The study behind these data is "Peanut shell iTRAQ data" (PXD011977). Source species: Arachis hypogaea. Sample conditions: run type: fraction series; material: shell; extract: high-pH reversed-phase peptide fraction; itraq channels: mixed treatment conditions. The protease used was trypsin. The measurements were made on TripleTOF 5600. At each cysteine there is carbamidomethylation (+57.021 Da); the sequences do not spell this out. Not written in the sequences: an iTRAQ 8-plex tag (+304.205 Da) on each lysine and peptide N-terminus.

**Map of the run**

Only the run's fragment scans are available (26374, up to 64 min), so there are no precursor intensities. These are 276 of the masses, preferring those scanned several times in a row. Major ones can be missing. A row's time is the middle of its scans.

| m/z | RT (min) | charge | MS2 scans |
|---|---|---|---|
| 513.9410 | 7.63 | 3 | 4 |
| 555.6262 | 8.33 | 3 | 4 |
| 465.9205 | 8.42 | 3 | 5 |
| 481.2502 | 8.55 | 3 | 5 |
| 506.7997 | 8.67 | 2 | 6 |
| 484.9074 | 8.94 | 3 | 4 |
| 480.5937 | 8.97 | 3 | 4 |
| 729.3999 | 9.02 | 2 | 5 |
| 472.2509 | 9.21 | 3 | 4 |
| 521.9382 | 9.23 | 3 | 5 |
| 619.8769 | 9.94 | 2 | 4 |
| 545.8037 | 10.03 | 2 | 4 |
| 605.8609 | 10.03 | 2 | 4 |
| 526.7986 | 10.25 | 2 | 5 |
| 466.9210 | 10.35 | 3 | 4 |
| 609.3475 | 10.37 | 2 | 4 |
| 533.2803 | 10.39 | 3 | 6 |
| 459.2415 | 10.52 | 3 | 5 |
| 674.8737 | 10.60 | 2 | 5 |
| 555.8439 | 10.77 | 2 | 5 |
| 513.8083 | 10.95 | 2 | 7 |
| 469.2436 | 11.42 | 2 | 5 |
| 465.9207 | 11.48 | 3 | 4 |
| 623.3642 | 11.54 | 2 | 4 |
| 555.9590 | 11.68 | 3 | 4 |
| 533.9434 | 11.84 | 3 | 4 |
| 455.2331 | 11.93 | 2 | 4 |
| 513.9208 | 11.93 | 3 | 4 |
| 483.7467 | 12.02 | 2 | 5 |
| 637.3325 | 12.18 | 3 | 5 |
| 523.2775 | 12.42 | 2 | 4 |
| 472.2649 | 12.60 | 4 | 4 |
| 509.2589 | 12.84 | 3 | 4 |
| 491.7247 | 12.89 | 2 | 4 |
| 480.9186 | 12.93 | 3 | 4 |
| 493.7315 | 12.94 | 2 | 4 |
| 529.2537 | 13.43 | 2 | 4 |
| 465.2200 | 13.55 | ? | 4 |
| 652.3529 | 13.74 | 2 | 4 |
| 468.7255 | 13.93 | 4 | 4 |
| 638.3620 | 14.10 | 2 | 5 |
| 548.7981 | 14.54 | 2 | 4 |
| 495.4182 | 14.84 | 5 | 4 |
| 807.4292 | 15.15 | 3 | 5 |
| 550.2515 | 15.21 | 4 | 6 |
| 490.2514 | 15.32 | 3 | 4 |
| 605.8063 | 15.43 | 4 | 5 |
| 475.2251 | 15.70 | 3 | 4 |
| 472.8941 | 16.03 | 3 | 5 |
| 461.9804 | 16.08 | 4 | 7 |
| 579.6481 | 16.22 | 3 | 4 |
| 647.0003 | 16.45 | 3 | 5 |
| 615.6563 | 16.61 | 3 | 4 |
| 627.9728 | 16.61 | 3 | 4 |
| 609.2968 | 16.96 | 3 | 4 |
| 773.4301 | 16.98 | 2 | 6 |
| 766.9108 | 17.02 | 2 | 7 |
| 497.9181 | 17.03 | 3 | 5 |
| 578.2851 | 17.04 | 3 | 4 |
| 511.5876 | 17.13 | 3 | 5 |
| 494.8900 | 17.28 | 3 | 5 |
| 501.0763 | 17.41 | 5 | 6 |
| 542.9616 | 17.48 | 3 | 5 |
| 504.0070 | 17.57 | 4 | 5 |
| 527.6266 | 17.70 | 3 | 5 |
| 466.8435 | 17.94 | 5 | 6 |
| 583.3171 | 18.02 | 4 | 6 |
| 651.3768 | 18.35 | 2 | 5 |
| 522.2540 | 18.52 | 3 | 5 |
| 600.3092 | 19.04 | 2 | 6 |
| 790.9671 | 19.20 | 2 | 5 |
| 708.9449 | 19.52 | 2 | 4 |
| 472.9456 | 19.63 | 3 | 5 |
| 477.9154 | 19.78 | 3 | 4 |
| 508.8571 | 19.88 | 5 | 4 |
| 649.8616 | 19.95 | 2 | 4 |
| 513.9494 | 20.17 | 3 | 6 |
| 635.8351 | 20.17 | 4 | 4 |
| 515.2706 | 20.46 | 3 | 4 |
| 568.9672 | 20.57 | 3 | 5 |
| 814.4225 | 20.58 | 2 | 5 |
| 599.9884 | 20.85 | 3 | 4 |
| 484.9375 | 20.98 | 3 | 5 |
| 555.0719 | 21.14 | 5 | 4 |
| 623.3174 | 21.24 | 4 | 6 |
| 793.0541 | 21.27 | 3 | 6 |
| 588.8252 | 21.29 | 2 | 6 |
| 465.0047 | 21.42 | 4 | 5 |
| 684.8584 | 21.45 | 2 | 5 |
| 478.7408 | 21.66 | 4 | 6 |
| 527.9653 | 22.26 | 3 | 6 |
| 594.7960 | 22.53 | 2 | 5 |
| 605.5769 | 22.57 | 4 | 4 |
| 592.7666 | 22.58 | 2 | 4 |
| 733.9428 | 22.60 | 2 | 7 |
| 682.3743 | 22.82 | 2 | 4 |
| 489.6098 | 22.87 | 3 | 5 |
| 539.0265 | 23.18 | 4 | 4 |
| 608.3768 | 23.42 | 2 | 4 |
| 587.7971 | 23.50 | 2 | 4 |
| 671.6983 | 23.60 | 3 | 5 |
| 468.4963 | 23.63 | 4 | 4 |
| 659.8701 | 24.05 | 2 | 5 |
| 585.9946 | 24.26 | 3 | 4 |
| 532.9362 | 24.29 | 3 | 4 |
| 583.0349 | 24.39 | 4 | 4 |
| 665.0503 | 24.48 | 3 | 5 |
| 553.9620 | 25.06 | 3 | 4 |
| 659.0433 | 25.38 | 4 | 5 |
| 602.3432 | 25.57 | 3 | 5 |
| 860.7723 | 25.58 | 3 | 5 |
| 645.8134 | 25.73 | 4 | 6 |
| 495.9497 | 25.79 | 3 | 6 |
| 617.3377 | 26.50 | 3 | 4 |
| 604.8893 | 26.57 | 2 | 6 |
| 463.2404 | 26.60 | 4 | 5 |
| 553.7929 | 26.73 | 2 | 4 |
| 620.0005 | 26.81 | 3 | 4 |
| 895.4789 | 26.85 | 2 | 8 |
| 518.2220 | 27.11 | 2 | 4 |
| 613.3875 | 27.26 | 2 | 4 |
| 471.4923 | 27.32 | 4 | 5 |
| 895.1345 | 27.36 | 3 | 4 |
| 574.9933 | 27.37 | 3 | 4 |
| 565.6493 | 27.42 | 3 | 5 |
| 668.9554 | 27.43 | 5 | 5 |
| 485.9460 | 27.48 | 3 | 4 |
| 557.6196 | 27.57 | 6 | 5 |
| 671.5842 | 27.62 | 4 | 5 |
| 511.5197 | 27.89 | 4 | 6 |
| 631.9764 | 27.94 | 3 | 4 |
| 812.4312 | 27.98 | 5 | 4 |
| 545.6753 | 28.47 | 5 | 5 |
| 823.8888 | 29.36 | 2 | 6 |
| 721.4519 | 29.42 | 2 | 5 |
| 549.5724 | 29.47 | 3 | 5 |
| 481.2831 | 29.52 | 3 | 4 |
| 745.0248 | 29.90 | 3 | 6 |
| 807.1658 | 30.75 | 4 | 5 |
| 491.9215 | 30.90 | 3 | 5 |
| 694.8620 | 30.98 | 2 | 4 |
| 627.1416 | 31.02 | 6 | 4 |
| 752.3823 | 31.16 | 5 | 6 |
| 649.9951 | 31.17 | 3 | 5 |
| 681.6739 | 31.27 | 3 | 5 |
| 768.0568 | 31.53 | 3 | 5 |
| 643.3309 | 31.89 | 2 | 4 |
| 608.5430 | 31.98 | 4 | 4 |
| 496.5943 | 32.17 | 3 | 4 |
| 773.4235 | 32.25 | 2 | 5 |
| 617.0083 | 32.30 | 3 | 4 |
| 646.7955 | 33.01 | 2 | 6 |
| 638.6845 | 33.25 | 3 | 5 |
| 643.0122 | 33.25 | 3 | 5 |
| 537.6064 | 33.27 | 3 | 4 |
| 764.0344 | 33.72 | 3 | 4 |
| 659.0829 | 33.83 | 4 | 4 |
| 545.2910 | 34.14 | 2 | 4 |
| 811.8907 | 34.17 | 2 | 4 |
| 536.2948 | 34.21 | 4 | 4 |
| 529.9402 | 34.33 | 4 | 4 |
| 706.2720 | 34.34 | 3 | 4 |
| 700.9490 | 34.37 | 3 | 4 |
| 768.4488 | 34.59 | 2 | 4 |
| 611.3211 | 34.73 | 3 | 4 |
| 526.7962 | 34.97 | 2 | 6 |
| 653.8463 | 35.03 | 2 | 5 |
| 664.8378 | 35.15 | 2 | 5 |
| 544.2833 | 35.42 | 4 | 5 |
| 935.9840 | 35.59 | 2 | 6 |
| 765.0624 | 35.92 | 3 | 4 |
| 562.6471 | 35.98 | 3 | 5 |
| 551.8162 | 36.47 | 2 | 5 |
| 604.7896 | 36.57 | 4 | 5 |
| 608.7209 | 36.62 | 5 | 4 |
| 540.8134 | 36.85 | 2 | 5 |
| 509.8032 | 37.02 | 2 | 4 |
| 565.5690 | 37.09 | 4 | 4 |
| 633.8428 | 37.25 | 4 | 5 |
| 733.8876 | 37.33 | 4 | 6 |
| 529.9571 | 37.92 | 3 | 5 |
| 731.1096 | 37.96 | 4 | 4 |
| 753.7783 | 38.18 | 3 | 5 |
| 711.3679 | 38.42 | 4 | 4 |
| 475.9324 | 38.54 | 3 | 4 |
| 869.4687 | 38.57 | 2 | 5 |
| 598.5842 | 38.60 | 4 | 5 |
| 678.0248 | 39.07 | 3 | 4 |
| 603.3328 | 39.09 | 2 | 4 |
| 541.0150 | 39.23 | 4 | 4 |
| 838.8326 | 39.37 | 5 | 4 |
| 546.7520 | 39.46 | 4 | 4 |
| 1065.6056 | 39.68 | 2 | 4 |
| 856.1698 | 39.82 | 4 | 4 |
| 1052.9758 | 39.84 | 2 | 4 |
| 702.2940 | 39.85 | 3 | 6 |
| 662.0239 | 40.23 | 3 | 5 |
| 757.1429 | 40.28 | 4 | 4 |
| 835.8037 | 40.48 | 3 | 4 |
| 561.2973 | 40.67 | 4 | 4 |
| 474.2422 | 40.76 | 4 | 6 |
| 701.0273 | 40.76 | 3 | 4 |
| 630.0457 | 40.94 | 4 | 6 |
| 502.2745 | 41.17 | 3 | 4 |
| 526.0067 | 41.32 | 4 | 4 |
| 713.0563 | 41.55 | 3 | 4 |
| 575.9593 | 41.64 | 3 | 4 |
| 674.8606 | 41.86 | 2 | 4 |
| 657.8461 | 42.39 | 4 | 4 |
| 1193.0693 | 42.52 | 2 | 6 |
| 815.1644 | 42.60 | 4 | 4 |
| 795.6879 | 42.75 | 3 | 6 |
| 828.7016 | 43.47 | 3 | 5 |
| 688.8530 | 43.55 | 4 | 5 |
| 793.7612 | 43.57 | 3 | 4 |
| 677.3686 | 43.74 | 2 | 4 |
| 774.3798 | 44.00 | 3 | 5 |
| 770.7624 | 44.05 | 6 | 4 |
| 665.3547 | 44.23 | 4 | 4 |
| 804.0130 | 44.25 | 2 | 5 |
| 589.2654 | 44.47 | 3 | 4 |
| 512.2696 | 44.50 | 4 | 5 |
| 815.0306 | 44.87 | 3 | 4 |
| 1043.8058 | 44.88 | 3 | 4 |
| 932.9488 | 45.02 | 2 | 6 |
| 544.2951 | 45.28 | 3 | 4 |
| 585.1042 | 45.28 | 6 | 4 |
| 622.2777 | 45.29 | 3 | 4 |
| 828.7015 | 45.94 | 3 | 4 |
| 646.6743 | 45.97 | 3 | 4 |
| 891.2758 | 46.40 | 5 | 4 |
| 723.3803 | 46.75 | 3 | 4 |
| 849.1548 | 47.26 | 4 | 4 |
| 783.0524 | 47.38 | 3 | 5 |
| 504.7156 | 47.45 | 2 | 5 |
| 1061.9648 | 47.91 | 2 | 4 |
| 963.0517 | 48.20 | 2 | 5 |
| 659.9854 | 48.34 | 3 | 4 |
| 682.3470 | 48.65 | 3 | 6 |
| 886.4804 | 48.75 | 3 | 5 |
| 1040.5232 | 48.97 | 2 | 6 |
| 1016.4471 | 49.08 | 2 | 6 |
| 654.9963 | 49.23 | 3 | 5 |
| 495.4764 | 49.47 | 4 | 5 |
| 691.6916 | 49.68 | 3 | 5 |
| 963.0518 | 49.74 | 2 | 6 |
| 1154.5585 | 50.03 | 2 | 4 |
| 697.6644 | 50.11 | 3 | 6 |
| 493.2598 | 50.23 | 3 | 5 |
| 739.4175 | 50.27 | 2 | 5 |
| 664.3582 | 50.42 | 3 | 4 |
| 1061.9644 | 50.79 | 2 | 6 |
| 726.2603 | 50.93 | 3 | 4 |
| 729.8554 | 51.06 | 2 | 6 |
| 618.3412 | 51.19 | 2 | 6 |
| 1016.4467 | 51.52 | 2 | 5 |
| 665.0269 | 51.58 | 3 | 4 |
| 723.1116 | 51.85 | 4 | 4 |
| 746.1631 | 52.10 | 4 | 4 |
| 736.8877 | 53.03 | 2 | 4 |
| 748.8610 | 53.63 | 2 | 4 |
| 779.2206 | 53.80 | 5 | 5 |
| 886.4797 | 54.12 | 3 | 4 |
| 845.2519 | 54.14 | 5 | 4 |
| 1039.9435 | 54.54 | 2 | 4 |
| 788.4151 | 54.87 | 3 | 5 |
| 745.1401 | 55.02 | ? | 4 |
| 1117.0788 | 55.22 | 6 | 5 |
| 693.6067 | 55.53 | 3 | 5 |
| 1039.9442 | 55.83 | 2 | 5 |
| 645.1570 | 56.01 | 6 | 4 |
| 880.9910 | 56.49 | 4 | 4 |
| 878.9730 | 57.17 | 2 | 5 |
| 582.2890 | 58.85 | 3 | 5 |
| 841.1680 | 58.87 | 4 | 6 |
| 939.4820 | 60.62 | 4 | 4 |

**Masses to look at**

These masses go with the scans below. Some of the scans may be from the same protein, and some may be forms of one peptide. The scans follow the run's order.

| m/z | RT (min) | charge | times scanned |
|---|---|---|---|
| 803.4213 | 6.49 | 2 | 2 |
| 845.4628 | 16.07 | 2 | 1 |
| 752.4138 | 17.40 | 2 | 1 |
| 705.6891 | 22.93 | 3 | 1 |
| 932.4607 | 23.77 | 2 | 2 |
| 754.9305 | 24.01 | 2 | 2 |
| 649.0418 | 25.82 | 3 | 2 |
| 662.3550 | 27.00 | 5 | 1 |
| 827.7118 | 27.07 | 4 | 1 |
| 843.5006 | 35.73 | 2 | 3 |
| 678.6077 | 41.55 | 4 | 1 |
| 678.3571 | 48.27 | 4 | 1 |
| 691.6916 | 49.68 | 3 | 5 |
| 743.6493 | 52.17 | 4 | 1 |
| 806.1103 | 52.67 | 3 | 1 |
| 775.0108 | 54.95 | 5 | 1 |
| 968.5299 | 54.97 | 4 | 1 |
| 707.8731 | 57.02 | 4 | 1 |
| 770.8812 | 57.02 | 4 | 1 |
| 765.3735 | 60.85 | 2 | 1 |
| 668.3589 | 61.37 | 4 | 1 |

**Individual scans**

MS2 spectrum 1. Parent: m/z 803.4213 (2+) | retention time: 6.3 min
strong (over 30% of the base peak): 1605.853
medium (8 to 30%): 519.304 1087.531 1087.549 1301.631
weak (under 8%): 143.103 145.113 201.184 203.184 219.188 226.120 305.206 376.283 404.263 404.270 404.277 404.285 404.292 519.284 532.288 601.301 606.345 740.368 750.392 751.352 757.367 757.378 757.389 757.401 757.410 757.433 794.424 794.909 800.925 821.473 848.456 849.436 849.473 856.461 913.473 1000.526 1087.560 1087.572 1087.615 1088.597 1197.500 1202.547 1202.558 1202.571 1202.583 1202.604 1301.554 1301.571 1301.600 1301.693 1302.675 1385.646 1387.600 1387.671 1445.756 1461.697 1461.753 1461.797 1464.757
Leading candidate: VDSSGVPQGGSVGR
Posterior probability: 99%
Source protein: Agglutinin (DS421_19g665300, A0A6B9VCJ7)
Interpreted peaks: 376.28 -> a(1), 404.29 -> b(1), 519.30 -> b(2), 532.29 -> y(6), 606.35 -> b(3), 740.37 -> y(8)-NH3, 750.39 -> b(5), 757.40 -> y(8), 794.42 -> precursor-H2O++, 794.91 -> precursor-NH3++, 821.47 -> a(6), 849.47 -> b(6), 856.46 -> y(9), 913.47 -> y(10), 1000.53 -> y(11), 1087.55 -> y(12), 1202.57 -> y(13), 1605.85 -> precursor

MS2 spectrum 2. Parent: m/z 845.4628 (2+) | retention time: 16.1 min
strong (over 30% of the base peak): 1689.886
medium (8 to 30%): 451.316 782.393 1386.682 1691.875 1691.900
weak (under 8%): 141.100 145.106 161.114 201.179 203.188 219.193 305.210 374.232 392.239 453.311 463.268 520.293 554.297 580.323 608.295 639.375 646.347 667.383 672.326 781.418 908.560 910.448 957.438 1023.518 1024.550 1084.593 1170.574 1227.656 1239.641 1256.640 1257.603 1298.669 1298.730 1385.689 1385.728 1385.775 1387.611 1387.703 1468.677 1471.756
Leading candidate: SAGFDQLSEK
Posterior probability: 99%
Source protein: Aspartyl aminopeptidase (Ahy_B01g054211, A0A445ATI1)
Interpreted peaks: 305.21 -> whole tag, 392.24 -> b(1), 451.32 -> y(1), 520.29 -> b(3), 639.38 -> a(4), 667.38 -> b(4), 782.39 -> b(5), 910.45 -> b(6), 1023.52 -> b(7), 1227.66 -> y(8), 1298.67 -> y(9)

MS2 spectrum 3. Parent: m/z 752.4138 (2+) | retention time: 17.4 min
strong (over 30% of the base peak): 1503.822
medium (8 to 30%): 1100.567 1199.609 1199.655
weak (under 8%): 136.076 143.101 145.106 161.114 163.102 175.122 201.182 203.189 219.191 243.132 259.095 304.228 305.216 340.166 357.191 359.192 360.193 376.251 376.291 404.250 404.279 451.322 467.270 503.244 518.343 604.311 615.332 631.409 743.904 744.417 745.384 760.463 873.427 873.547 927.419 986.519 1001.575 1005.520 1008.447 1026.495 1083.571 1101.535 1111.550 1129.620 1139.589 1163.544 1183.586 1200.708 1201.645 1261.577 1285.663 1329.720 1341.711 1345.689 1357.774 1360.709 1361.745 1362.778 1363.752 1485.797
Leading candidate: VNLEIQQAER
Posterior probability: 99%
Source protein: Clp R domain-containing protein (Ahy_A04g017565, A0A445DBG1)
Interpreted peaks: 175.12 -> y(1), 357.19 -> y(3)-H2O, 376.29 -> a(1), 404.28 -> b(1), 631.41 -> b(3), 743.90 -> precursor-NH3++, 760.46 -> b(4), 873.43 -> y(7), 873.55 -> b(5), 986.52 -> y(8), 1001.58 -> b(6), 1100.57 -> y(9), 1200.71 -> b(8), 1329.72 -> b(9)

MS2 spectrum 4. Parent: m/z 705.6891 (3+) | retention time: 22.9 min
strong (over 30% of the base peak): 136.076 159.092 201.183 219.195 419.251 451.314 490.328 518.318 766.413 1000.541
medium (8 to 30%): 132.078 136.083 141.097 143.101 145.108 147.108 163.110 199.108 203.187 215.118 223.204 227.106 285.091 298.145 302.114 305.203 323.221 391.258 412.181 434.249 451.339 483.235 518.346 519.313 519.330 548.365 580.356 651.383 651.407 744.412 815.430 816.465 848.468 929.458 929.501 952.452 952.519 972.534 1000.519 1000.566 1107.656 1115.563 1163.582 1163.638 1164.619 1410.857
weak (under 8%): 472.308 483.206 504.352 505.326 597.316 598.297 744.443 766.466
Leading candidate: NVPEANAYWDAEK
Posterior probability: 99%
Source protein: Acetyltransferase component of pyruvate dehydrogenase complex (Ahy_B09g098673, A0A444XRV9)
Interpreted peaks: 136.08 -> imm(Y), 159.09 -> imm(W), 391.26 -> a(1), 412.18 -> internal PEAN, 419.25 -> b(1), 451.31 -> y(1), 490.33 -> a(2), 518.32 -> b(2), 580.36 -> y(2), 651.41 -> y(3), 744.41 -> b(4), 766.41 -> y(4), 929.50 -> b(6), 952.52 -> y(5), 972.53 -> a(7), 1000.54 -> b(7), 1115.56 -> y(6), 1163.58 -> b(8)

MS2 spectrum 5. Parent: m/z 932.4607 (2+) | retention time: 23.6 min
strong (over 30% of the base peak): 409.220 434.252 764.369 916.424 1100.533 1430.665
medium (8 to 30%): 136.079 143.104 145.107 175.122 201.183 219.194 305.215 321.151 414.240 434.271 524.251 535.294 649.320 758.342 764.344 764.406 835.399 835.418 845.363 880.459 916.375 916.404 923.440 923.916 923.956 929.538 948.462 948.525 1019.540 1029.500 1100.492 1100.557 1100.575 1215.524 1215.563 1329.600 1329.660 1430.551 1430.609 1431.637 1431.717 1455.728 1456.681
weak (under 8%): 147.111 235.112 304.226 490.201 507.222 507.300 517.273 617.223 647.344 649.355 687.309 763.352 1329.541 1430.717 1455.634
Leading candidate: ETNDAIASAYDAYR
Posterior probability: 99%
Source protein: Succinate-semialdehyde dehydrogenase (Ahy_A07g035935, A0A445CEU3)
Interpreted peaks: 136.08 -> imm(Y), 175.12 -> y(1), 305.22 -> whole tag, 321.15 -> y(2)-NH3, 409.22 -> y(3), 434.25 -> b(1), 507.22 -> y(4)-NH3, 507.30 -> a(2), 524.25 -> y(4), 535.29 -> b(2), 649.36 -> b(3), 687.31 -> y(5), 758.34 -> y(6), 764.37 -> b(4), 835.42 -> b(5), 845.36 -> y(7), 916.42 -> y(8), 923.44 -> precursor-H2O++, 923.96 -> precursor-NH3++, 1019.54 -> b(7), 1029.50 -> y(9), 1100.53 -> y(10), 1215.56 -> y(11), 1329.60 -> y(12), 1430.67 -> y(13)

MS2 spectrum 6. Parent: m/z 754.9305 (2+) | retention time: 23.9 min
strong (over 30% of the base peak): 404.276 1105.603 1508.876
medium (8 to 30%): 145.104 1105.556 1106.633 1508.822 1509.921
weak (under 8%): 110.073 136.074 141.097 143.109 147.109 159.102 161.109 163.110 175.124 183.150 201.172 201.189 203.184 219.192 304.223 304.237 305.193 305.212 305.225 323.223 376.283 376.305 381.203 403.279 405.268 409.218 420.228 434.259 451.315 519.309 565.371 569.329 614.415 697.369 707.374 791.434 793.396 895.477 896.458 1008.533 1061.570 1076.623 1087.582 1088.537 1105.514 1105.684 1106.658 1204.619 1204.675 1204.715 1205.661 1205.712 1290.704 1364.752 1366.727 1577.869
Leading candidate: VPISTGLQYAR
Posterior probability: 95%
Source protein: acylaminoacyl-peptidase (Ahy_B02g060597, A0A445AJ02)
Interpreted peaks: 136.07 -> imm(Y), 305.21 -> whole tag, 376.28 -> a(1), 404.28 -> b(1), 409.22 -> y(3), 569.33 -> internal PISTGL, 614.42 -> b(3), 707.37 -> y(6), 895.48 -> y(8), 1008.53 -> y(9), 1087.58 -> y(10)-H2O, 1105.60 -> y(10), 1508.88 -> precursor

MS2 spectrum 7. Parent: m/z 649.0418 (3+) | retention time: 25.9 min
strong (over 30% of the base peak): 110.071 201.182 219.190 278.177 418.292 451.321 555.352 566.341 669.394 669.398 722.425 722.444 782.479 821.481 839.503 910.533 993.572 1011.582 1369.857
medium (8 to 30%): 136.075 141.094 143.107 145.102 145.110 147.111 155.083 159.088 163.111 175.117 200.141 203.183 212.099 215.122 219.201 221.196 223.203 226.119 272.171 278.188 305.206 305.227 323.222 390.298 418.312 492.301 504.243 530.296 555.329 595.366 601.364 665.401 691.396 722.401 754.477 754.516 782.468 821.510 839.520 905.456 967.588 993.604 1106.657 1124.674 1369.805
Leading candidate: IHNIGATLVGVDK
Posterior probability: 99%
Source protein: NADH dehydrogenase [ubiquinone] 1 alpha subcomplex subunit 12 (Ahy_B04g070028, A0A444ZEB4)
Interpreted peaks: 110.07 -> imm(H), 278.18 -> b(2)++, 390.30 -> a(1), 418.29 -> b(1), 451.32 -> y(1), 555.35 -> b(2), 566.34 -> y(2), 665.40 -> y(3), 669.40 -> b(3), 722.44 -> y(4), 782.48 -> b(4), 821.48 -> b(5)-H2O, 821.51 -> y(5), 839.50 -> b(5), 910.53 -> b(6), 993.57 -> b(7)-H2O, 1011.58 -> b(7), 1106.66 -> y(8), 1124.67 -> b(8)

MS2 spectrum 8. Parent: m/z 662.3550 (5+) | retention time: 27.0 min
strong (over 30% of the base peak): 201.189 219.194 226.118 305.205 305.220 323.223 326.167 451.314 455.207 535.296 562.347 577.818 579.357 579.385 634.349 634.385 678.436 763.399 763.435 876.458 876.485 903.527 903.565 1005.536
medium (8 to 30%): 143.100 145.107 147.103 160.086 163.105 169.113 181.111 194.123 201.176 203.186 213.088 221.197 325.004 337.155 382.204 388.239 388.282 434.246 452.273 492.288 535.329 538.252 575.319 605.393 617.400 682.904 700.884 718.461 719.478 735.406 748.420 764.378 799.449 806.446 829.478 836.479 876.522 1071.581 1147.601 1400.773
Leading candidate: TEVELEPSKPDLETVEPQVQK
Posterior probability: 90%
Source protein: CBM20 domain-containing protein (Ahy_B02g061162, A0A445AKG0)
Interpreted peaks: 326.17 -> internal PDL, 451.31 -> y(1), 452.27 -> y(5)++, 455.21 -> internal PDLE, 535.30 -> b(2), 562.35 -> y(2)-NH3, 579.39 -> y(2), 678.44 -> y(3), 735.41 -> a(4), 763.40 -> b(4), 876.49 -> b(5), 903.57 -> y(5), 1005.54 -> b(6)

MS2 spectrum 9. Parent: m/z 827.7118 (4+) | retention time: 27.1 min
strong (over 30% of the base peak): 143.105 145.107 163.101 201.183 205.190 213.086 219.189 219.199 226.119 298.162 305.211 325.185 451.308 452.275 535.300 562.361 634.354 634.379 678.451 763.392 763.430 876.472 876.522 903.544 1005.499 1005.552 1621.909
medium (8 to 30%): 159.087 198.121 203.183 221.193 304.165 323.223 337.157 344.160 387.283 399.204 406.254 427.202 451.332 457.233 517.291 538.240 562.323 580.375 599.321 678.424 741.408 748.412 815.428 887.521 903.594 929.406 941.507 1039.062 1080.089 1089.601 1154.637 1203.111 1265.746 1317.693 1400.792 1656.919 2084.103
The same neutral mass as scan 8, in a different charge state and at about the same time. Recurring here: that scan's b(2), b(6), y(1), y(3), y(5) and y(5)++.
Leading candidate: TEVELEPSKPDLETVEPQVQK
Posterior probability: 90%
Source protein: CBM20 domain-containing protein (Ahy_B02g061162, A0A445AKG0)
Interpreted peaks: 305.21 -> whole tag, 325.19 -> internal PQV, 406.25 -> b(1), 451.31 -> y(1), 452.28 -> y(5)++, 517.29 -> b(2)-H2O, 535.30 -> b(2), 562.36 -> y(2)-NH3, 634.38 -> b(3), 678.45 -> y(3), 903.54 -> y(5), 1005.55 -> b(6), 1080.09 -> b(14)-H2O++, 1621.91 -> b(9)

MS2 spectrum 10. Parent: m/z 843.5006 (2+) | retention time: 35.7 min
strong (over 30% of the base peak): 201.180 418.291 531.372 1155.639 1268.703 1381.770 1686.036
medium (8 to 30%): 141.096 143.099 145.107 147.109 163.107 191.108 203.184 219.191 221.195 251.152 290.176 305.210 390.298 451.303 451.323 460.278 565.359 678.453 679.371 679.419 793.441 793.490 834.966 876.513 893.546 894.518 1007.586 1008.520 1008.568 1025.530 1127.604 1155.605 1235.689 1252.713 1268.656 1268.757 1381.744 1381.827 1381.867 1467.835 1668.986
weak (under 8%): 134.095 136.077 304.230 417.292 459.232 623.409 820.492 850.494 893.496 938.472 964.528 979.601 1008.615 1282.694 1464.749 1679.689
Leading candidate: ILFDTINNK
Posterior probability: 99%
Source protein: Peptidase A1 domain-containing protein (Ahy_A08g038528, A0A445BTN3)
Interpreted peaks: 390.30 -> a(1), 418.29 -> b(1), 451.32 -> y(1), 531.37 -> b(2), 565.36 -> y(2), 678.45 -> b(3), 793.49 -> b(4), 876.51 -> b(5)-H2O, 893.55 -> y(5), 894.52 -> b(5), 1008.57 -> y(6), 1155.64 -> y(7), 1235.69 -> b(8), 1268.70 -> y(8)

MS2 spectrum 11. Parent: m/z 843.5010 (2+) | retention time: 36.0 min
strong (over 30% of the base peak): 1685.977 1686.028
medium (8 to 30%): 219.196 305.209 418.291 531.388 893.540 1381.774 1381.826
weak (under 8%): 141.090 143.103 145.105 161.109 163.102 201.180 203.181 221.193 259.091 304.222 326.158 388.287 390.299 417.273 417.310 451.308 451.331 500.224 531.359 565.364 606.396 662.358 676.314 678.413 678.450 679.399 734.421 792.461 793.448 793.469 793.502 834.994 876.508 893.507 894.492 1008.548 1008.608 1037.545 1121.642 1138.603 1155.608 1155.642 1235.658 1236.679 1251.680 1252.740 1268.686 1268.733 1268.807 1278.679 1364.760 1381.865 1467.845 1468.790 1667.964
Same precursor as scan 10 and at about the same time. Shared peaks include scan 10's b(1), b(3), y(2), y(5), y(6) and y(7).
Leading candidate: ILFDTINNK
Posterior probability: 99%
Source protein: Peptidase A1 domain-containing protein (Ahy_A08g038528, A0A445BTN3)
Interpreted peaks: 390.30 -> a(1), 418.29 -> b(1), 531.39 -> b(2), 565.36 -> y(2), 678.45 -> b(3), 679.40 -> y(3), 793.47 -> b(4), 834.99 -> precursor-NH3++, 876.51 -> b(5)-H2O, 893.54 -> y(5), 1008.55 -> y(6), 1121.64 -> b(7), 1138.60 -> y(7)-NH3, 1155.64 -> y(7), 1251.68 -> y(8)-NH3, 1268.73 -> y(8)

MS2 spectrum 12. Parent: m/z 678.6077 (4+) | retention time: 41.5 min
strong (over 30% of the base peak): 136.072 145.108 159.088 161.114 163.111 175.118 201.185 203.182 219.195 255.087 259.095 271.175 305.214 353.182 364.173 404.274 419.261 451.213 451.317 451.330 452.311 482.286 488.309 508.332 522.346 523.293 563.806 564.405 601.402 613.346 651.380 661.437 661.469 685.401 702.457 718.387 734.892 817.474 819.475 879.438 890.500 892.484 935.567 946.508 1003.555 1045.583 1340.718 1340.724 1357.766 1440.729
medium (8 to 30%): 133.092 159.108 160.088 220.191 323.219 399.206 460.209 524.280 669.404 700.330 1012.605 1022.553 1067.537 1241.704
Leading candidate: RFQQVYVDQPTVEDTISILR
Posterior probability: 99%
Source protein: Clp R domain-containing protein (Ahy_A04g017565, A0A445DBG1)
Interpreted peaks: 136.07 -> imm(Y), 175.12 -> y(1), 271.18 -> y(2)-NH3, 305.21 -> whole tag, 482.29 -> b(5)++, 488.31 -> y(4), 523.29 -> y(9)++, 563.81 -> b(6)++, 601.40 -> y(5), 613.35 -> b(7)++, 702.46 -> y(6), 734.89 -> b(9)++, 817.47 -> y(7), 946.51 -> y(8), 1045.58 -> y(9), 1340.72 -> b(8)

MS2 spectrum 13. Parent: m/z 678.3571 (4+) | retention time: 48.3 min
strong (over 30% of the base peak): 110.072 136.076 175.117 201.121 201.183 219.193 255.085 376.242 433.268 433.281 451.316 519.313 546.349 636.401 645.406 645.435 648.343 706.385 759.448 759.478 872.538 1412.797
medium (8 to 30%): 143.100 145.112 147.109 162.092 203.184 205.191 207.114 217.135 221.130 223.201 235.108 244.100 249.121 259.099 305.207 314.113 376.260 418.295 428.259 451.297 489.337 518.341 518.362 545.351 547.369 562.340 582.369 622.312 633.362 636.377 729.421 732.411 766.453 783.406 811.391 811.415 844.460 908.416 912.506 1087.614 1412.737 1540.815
Leading candidate: AGLVNLYQDSSMLTFEGQK via the M+1 peak
Posterior probability: 85%
Source protein: histidine kinase (Ahy_A03g010155, A0A445DLE0)
Interpreted peaks: 136.08 -> imm(Y), 433.27 -> b(2), 451.32 -> y(1), 518.36 -> a(3), 546.35 -> b(3), 562.34 -> y(2)-NH3, 636.40 -> y(3), 645.44 -> b(4), 759.48 -> b(5), 872.54 -> b(6), 912.51 -> y(5)

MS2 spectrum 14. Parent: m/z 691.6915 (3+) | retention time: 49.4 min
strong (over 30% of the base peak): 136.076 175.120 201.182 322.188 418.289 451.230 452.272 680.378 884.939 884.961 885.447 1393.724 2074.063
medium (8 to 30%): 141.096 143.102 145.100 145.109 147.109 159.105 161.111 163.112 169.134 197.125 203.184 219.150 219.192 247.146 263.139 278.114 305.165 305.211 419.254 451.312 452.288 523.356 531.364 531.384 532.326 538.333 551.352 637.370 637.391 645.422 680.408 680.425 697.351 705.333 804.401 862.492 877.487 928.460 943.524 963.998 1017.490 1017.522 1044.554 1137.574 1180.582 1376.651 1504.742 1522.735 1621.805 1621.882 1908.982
Leading candidate: FVEPVYNVVRDEFR
Posterior probability: 90%
Source protein: Peptidase A1 domain-containing protein (Ahy_A08g038528, A0A445BTN3)
Interpreted peaks: 136.08 -> imm(Y), 175.12 -> y(1), 305.17 -> y(2)-NH3, 305.21 -> whole tag, 322.19 -> y(2), 451.23 -> y(3), 452.29 -> b(1), 523.36 -> a(2), 551.35 -> b(2), 705.33 -> y(5)-NH3, 804.40 -> y(6)-NH3, 1017.52 -> y(8)-NH3, 1180.58 -> y(9)-NH3, 1393.72 -> y(11), 1504.74 -> y(12)-H2O, 1522.74 -> y(12), 1621.81 -> y(13)

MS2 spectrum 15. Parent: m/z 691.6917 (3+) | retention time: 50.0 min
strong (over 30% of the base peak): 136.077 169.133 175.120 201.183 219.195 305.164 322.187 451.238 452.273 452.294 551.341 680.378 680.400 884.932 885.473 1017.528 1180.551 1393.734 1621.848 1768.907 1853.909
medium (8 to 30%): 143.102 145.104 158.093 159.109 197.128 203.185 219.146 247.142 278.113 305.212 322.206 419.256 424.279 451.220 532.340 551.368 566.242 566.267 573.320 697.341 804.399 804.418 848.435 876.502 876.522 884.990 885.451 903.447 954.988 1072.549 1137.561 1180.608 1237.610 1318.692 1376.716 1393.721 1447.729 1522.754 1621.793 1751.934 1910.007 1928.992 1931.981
The same precursor as scan 14. The peaks in common include scan 14's b(2), y(1), y(2), y(3), y(11) and y(12).
Leading candidate: FVEPVYNVVRDEFR
Posterior probability: 99%
Source protein: Peptidase A1 domain-containing protein (Ahy_A08g038528, A0A445BTN3)
Interpreted peaks: 136.08 -> imm(Y), 158.09 -> y(1)-NH3, 175.12 -> y(1), 305.16 -> y(2)-NH3, 305.21 -> whole tag, 322.19 -> y(2), 424.28 -> a(1), 451.24 -> y(3), 452.27 -> b(1), 551.34 -> b(2), 566.27 -> y(4), 680.40 -> b(3), 804.40 -> y(6)-NH3, 876.52 -> b(5), 1017.53 -> y(8)-NH3, 1180.55 -> y(9)-NH3, 1376.72 -> y(11)-NH3, 1393.72 -> y(11), 1522.75 -> y(12), 1621.85 -> y(13), 1751.93 -> b(12)

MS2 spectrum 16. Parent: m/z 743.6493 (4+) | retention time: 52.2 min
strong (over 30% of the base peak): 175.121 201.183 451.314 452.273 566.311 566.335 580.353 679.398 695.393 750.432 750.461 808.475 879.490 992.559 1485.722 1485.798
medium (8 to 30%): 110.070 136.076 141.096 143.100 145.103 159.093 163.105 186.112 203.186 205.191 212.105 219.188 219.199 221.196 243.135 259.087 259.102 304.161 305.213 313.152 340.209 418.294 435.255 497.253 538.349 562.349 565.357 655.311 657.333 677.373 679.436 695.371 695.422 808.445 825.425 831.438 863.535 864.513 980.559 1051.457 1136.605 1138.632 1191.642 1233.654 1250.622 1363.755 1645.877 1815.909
Leading candidate: FNLALESGNIQTAVASATAIDEK
Posterior probability: 99%
Source protein: Coatomer subunit alpha (Ahy_A09g042704, A0A445BGN3)
Interpreted peaks: 259.10 -> internal SGN, 305.21 -> whole tag, 451.31 -> y(1), 452.27 -> b(1), 562.35 -> y(2)-H2O, 566.34 -> b(2), 580.35 -> y(2), 677.37 -> y(3)-H2O, 679.40 -> b(3), 695.39 -> y(3), 750.43 -> b(4), 808.48 -> y(4), 863.54 -> b(5), 980.56 -> y(6), 992.56 -> b(6), 1136.61 -> b(8), 1138.63 -> y(8), 1191.64 -> y(9)-H2O, 1233.65 -> b(9)-NH3, 1363.76 -> b(10), 1645.88 -> b(13)-H2O

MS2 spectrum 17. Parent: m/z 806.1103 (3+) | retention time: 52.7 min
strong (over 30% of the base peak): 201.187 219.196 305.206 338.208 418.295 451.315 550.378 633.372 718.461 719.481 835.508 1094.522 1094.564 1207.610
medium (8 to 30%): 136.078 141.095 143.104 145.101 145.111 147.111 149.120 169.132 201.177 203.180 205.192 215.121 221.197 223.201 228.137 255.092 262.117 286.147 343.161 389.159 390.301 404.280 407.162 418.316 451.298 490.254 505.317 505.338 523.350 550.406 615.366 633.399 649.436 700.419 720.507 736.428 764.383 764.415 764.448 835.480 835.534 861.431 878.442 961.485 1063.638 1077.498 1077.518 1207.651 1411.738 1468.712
Leading candidate: LSQMNTDLFGGIDAVVK
Posterior probability: 99%
Source protein: Coatomer subunit alpha (Ahy_A09g042704, A0A445BGN3)
Interpreted peaks: 262.12 -> internal FGG, 343.16 -> internal GGID, 390.30 -> a(1), 418.30 -> b(1), 451.32 -> y(1), 505.34 -> b(2), 550.38 -> y(2), 615.37 -> b(3)-H2O, 633.40 -> b(3), 736.43 -> a(4), 764.42 -> b(4), 835.51 -> y(5), 861.43 -> b(5)-NH3, 961.49 -> b(6)-H2O, 1077.52 -> b(7)-NH3, 1094.56 -> b(7), 1207.61 -> b(8), 1411.74 -> b(10), 1468.71 -> b(11)

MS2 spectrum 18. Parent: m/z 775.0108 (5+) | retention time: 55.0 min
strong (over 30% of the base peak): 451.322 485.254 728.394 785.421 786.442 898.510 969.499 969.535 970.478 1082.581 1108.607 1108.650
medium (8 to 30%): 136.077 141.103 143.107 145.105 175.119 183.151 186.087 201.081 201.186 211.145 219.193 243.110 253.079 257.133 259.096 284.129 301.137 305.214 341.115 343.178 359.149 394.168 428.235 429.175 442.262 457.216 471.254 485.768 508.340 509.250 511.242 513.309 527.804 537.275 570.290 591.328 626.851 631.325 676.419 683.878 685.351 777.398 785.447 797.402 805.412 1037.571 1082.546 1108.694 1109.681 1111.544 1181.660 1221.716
Leading candidate: HAGDLGNIVANADGVAEATIVDNQIPLIGPNSVVGR
Posterior probability: 90%
Source protein: Superoxide dismutase [Cu-Zn] (Ahy_A08g039384, A0A445BW45)
Interpreted peaks: 175.12 -> y(1), 186.09 -> internal AN, 211.15 -> internal IP, 305.21 -> whole tag, 343.18 -> b(4)++, 428.24 -> b(6)++, 485.25 -> b(7)++, 513.31 -> b(2), 591.33 -> b(9)++, 626.85 -> b(10)++, 683.88 -> b(11)++, 685.35 -> b(4), 728.39 -> y(7), 785.42 -> y(8), 805.41 -> b(14)++, 898.51 -> y(9), 969.50 -> b(7), 1037.57 -> y(20)-H2O++, 1082.58 -> b(8), 1108.65 -> y(11), 1181.66 -> b(9), 1221.72 -> y(12)

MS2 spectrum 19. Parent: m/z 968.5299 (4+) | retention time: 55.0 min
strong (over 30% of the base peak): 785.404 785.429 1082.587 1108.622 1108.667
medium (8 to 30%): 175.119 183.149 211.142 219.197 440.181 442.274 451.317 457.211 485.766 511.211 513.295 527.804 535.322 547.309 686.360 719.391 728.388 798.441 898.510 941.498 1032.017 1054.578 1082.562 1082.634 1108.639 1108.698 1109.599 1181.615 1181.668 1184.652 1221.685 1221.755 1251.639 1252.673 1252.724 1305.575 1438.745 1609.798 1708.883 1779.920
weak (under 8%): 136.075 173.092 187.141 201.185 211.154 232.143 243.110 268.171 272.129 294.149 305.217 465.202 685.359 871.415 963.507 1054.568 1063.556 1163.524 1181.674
The same neutral mass as scan 18, in a different charge state and at about the same time. Shared peaks include scan 18's b(4), b(8), b(9), y(1), y(8), y(9) and y(11).
Leading candidate: HAGDLGNIVANADGVAEATIVDNQIPLIGPNSVVGR
Posterior probability: 90%
Source protein: Superoxide dismutase [Cu-Zn] (Ahy_A08g039384, A0A445BW45)
Interpreted peaks: 175.12 -> y(1), 232.14 -> y(2), 442.27 -> b(1), 685.36 -> b(4), 719.39 -> b(12)++, 785.43 -> y(8), 798.44 -> b(5), 898.51 -> y(9), 1032.02 -> b(19)-H2O++, 1082.59 -> b(8), 1108.64 -> y(11), 1181.67 -> b(9), 1221.76 -> y(12), 1252.67 -> b(10), 1609.80 -> b(14), 1708.88 -> b(15), 1779.92 -> b(16)

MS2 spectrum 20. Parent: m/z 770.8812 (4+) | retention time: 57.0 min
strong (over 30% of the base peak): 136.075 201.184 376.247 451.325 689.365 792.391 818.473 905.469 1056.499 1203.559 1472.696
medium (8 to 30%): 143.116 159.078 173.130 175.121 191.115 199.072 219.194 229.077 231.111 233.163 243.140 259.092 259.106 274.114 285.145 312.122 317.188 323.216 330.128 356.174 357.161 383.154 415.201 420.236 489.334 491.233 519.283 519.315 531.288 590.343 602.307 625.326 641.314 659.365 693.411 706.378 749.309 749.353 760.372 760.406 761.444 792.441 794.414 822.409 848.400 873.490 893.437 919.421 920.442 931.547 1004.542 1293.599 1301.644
Leading candidate: DVASDLVAFLNASPTAFHAVEEAMNR via the M+1 peak
Posterior probability: 65%
Alternative assignments: DVASDLVAFLN[+0.9840]ASPTAFHAVEEAMNR (confidence 25%)
Source protein: Aspartyl aminopeptidase (Ahy_B01g054211, A0A445ATI1)
Interpreted peaks (best match): 175.12 -> y(1), 330.13 -> internal EEA, 356.17 -> internal AFH, 420.24 -> b(1), 491.23 -> y(4), 519.32 -> b(2), 590.34 -> b(3), 659.37 -> b(4)-H2O, 792.39 -> b(5), 848.40 -> y(7), 919.42 -> y(8), 920.44 -> y(17)-H2O++, 1004.54 -> b(7), 1056.50 -> y(9), 1203.56 -> y(10), 1472.70 -> y(13)

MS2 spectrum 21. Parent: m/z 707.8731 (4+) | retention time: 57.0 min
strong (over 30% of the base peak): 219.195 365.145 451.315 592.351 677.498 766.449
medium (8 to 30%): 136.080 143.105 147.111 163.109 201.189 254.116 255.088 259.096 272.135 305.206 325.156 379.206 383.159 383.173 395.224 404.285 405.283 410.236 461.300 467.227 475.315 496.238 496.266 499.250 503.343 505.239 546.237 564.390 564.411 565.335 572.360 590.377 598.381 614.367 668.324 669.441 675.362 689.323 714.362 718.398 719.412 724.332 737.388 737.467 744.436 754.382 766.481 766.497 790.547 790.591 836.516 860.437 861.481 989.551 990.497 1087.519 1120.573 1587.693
Leading candidate: AVGGEAAEMITQVSDSVIPAFK
Posterior probability: 90%
Source protein: DEAD-box ATP-dependent RNA helicase 7 (Ahy_A05g023890, A0A445D5G6)
Interpreted peaks: 451.32 -> y(1), 475.32 -> b(2), 598.38 -> y(2), 718.40 -> b(5), 766.48 -> y(4)

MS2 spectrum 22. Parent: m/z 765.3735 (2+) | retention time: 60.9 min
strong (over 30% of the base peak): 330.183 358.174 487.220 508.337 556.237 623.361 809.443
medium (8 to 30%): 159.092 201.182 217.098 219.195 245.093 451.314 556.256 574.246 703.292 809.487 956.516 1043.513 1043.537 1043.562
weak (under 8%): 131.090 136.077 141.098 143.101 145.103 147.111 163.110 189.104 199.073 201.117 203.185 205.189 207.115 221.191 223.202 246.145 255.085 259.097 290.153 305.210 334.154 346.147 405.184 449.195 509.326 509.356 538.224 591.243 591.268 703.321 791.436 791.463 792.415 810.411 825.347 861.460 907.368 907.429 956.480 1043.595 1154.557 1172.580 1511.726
Leading candidate: none found

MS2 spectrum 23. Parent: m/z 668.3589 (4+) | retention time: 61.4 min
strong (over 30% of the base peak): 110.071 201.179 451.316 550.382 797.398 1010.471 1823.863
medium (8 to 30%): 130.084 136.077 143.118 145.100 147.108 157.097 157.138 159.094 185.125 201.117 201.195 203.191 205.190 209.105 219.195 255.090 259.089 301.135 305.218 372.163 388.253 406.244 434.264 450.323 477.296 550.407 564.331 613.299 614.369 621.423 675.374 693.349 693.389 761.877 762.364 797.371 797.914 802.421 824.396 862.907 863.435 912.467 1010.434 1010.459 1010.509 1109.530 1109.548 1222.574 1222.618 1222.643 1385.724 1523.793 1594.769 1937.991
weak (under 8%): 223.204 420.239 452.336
Leading candidate: TASEMADVLYHAMVLLAVK
Posterior probability: 99%
Source protein: Phosphoribosyl-AMP cyclohydrolase domain-containing protein (Ahy_B06g084447, A0A444YRX3)
Interpreted peaks: 110.07 -> imm(H), 136.08 -> imm(Y), 209.11 -> internal HA, 372.16 -> internal YHA, 451.32 -> y(1), 477.30 -> b(2), 550.38 -> y(2), 564.33 -> b(3), 621.42 -> y(3), 675.37 -> b(4)-H2O, 761.88 -> b(11)++, 797.40 -> b(12)++, 862.91 -> b(13)++, 912.47 -> b(14)++, 1010.47 -> b(7), 1109.55 -> b(8), 1222.62 -> b(9), 1823.86 -> b(14)

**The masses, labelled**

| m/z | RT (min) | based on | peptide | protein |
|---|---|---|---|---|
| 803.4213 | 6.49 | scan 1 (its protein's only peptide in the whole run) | VDSSGVPQGGSVGR | Agglutinin (A0A6B9VCJ7) (rests on one peptide) |
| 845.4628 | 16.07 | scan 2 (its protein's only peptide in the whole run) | SAGFDQLSEK | Aspartyl aminopeptidase (A0A445ATI1) (rests on one peptide) |
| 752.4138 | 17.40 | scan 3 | VNLEIQQAER | Clp R domain-containing protein (A0A445DBG1) |
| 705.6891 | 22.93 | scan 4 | NVPEANAYWDAEK | Acetyltransferase component of pyruvate dehydrogenase complex (A0A444XRV9) |
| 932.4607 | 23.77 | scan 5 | ETNDAIASAYDAYR | Succinate-semialdehyde dehydrogenase (A0A445CEU3) |
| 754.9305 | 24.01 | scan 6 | VPISTGLQYAR | acylaminoacyl-peptidase (A0A445AJ02) |
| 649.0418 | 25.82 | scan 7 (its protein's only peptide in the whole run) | IHNIGATLVGVDK | NADH dehydrogenase [ubiquinone] 1 alpha subcomplex subunit 12 (A0A444ZEB4) (rests on one peptide) |
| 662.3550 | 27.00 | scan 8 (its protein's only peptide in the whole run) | TEVELEPSKPDLETVEPQVQK | CBM20 domain-containing protein (A0A445AKG0) (rests on one peptide) |
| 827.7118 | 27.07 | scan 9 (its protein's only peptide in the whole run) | TEVELEPSKPDLETVEPQVQK | CBM20 domain-containing protein (A0A445AKG0) (rests on one peptide) |
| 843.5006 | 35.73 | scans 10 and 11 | ILFDTINNK | Peptidase A1 domain-containing protein (A0A445BTN3) |
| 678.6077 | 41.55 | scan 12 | RFQQVYVDQPTVEDTISILR | Clp R domain-containing protein (A0A445DBG1) |
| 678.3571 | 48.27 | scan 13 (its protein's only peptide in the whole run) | AGLVNLYQDSSMLTFEGQK via the M+1 peak | histidine kinase (A0A445DLE0) (rests on one peptide) |
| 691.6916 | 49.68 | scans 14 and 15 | FVEPVYNVVRDEFR | Peptidase A1 domain-containing protein (A0A445BTN3) |
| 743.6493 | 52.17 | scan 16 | FNLALESGNIQTAVASATAIDEK | Coatomer subunit alpha (A0A445BGN3) |
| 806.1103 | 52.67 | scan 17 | LSQMNTDLFGGIDAVVK | Coatomer subunit alpha (A0A445BGN3) |
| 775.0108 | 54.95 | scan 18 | HAGDLGNIVANADGVAEATIVDNQIPLIGPNSVVGR | Superoxide dismutase [Cu-Zn] (A0A445BW45) |
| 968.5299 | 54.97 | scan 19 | HAGDLGNIVANADGVAEATIVDNQIPLIGPNSVVGR | Superoxide dismutase [Cu-Zn] (A0A445BW45) |
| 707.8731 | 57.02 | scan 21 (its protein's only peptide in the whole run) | AVGGEAAEMITQVSDSVIPAFK | DEAD-box ATP-dependent RNA helicase 7 (A0A445D5G6) (rests on one peptide) |
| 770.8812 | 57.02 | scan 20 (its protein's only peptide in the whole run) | DVASDLVAFLNASPTAFHAVEEAMNR via the M+1 peak (uncertain) | Aspartyl aminopeptidase (A0A445ATI1) (rests on one peptide) |
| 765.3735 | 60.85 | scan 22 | unassigned | - |
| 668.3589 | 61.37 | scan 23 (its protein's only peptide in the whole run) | TASEMADVLYHAMVLLAVK | Phosphoribosyl-AMP cyclohydrolase domain-containing protein (A0A444YRX3) (rests on one peptide) |

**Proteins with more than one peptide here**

- Scans 2 and 20: 2 peptides of Aspartyl aminopeptidase (Ahy_B01g054211, A0A445ATI1). These scans cover residues 9-34 and 37-46 of its 484 residues.
- Scans 3 and 12: 2 peptides of Clp R domain-containing protein (Ahy_A04g017565, A0A445DBG1). These scans cover residues 415-434 and 565-574 of its 980 residues.
- Scans 10, 11, 14 and 15: 2 peptides of Peptidase A1 domain-containing protein (Ahy_A08g038528, A0A445BTN3). These scans cover residues 357-370 and 452-460 of its 469 residues.
- Scans 16 and 17: 2 peptides of Coatomer subunit alpha (Ahy_A09g042704, A0A445BGN3). These scans cover residues 181-197 and 650-672 of its 1217 residues.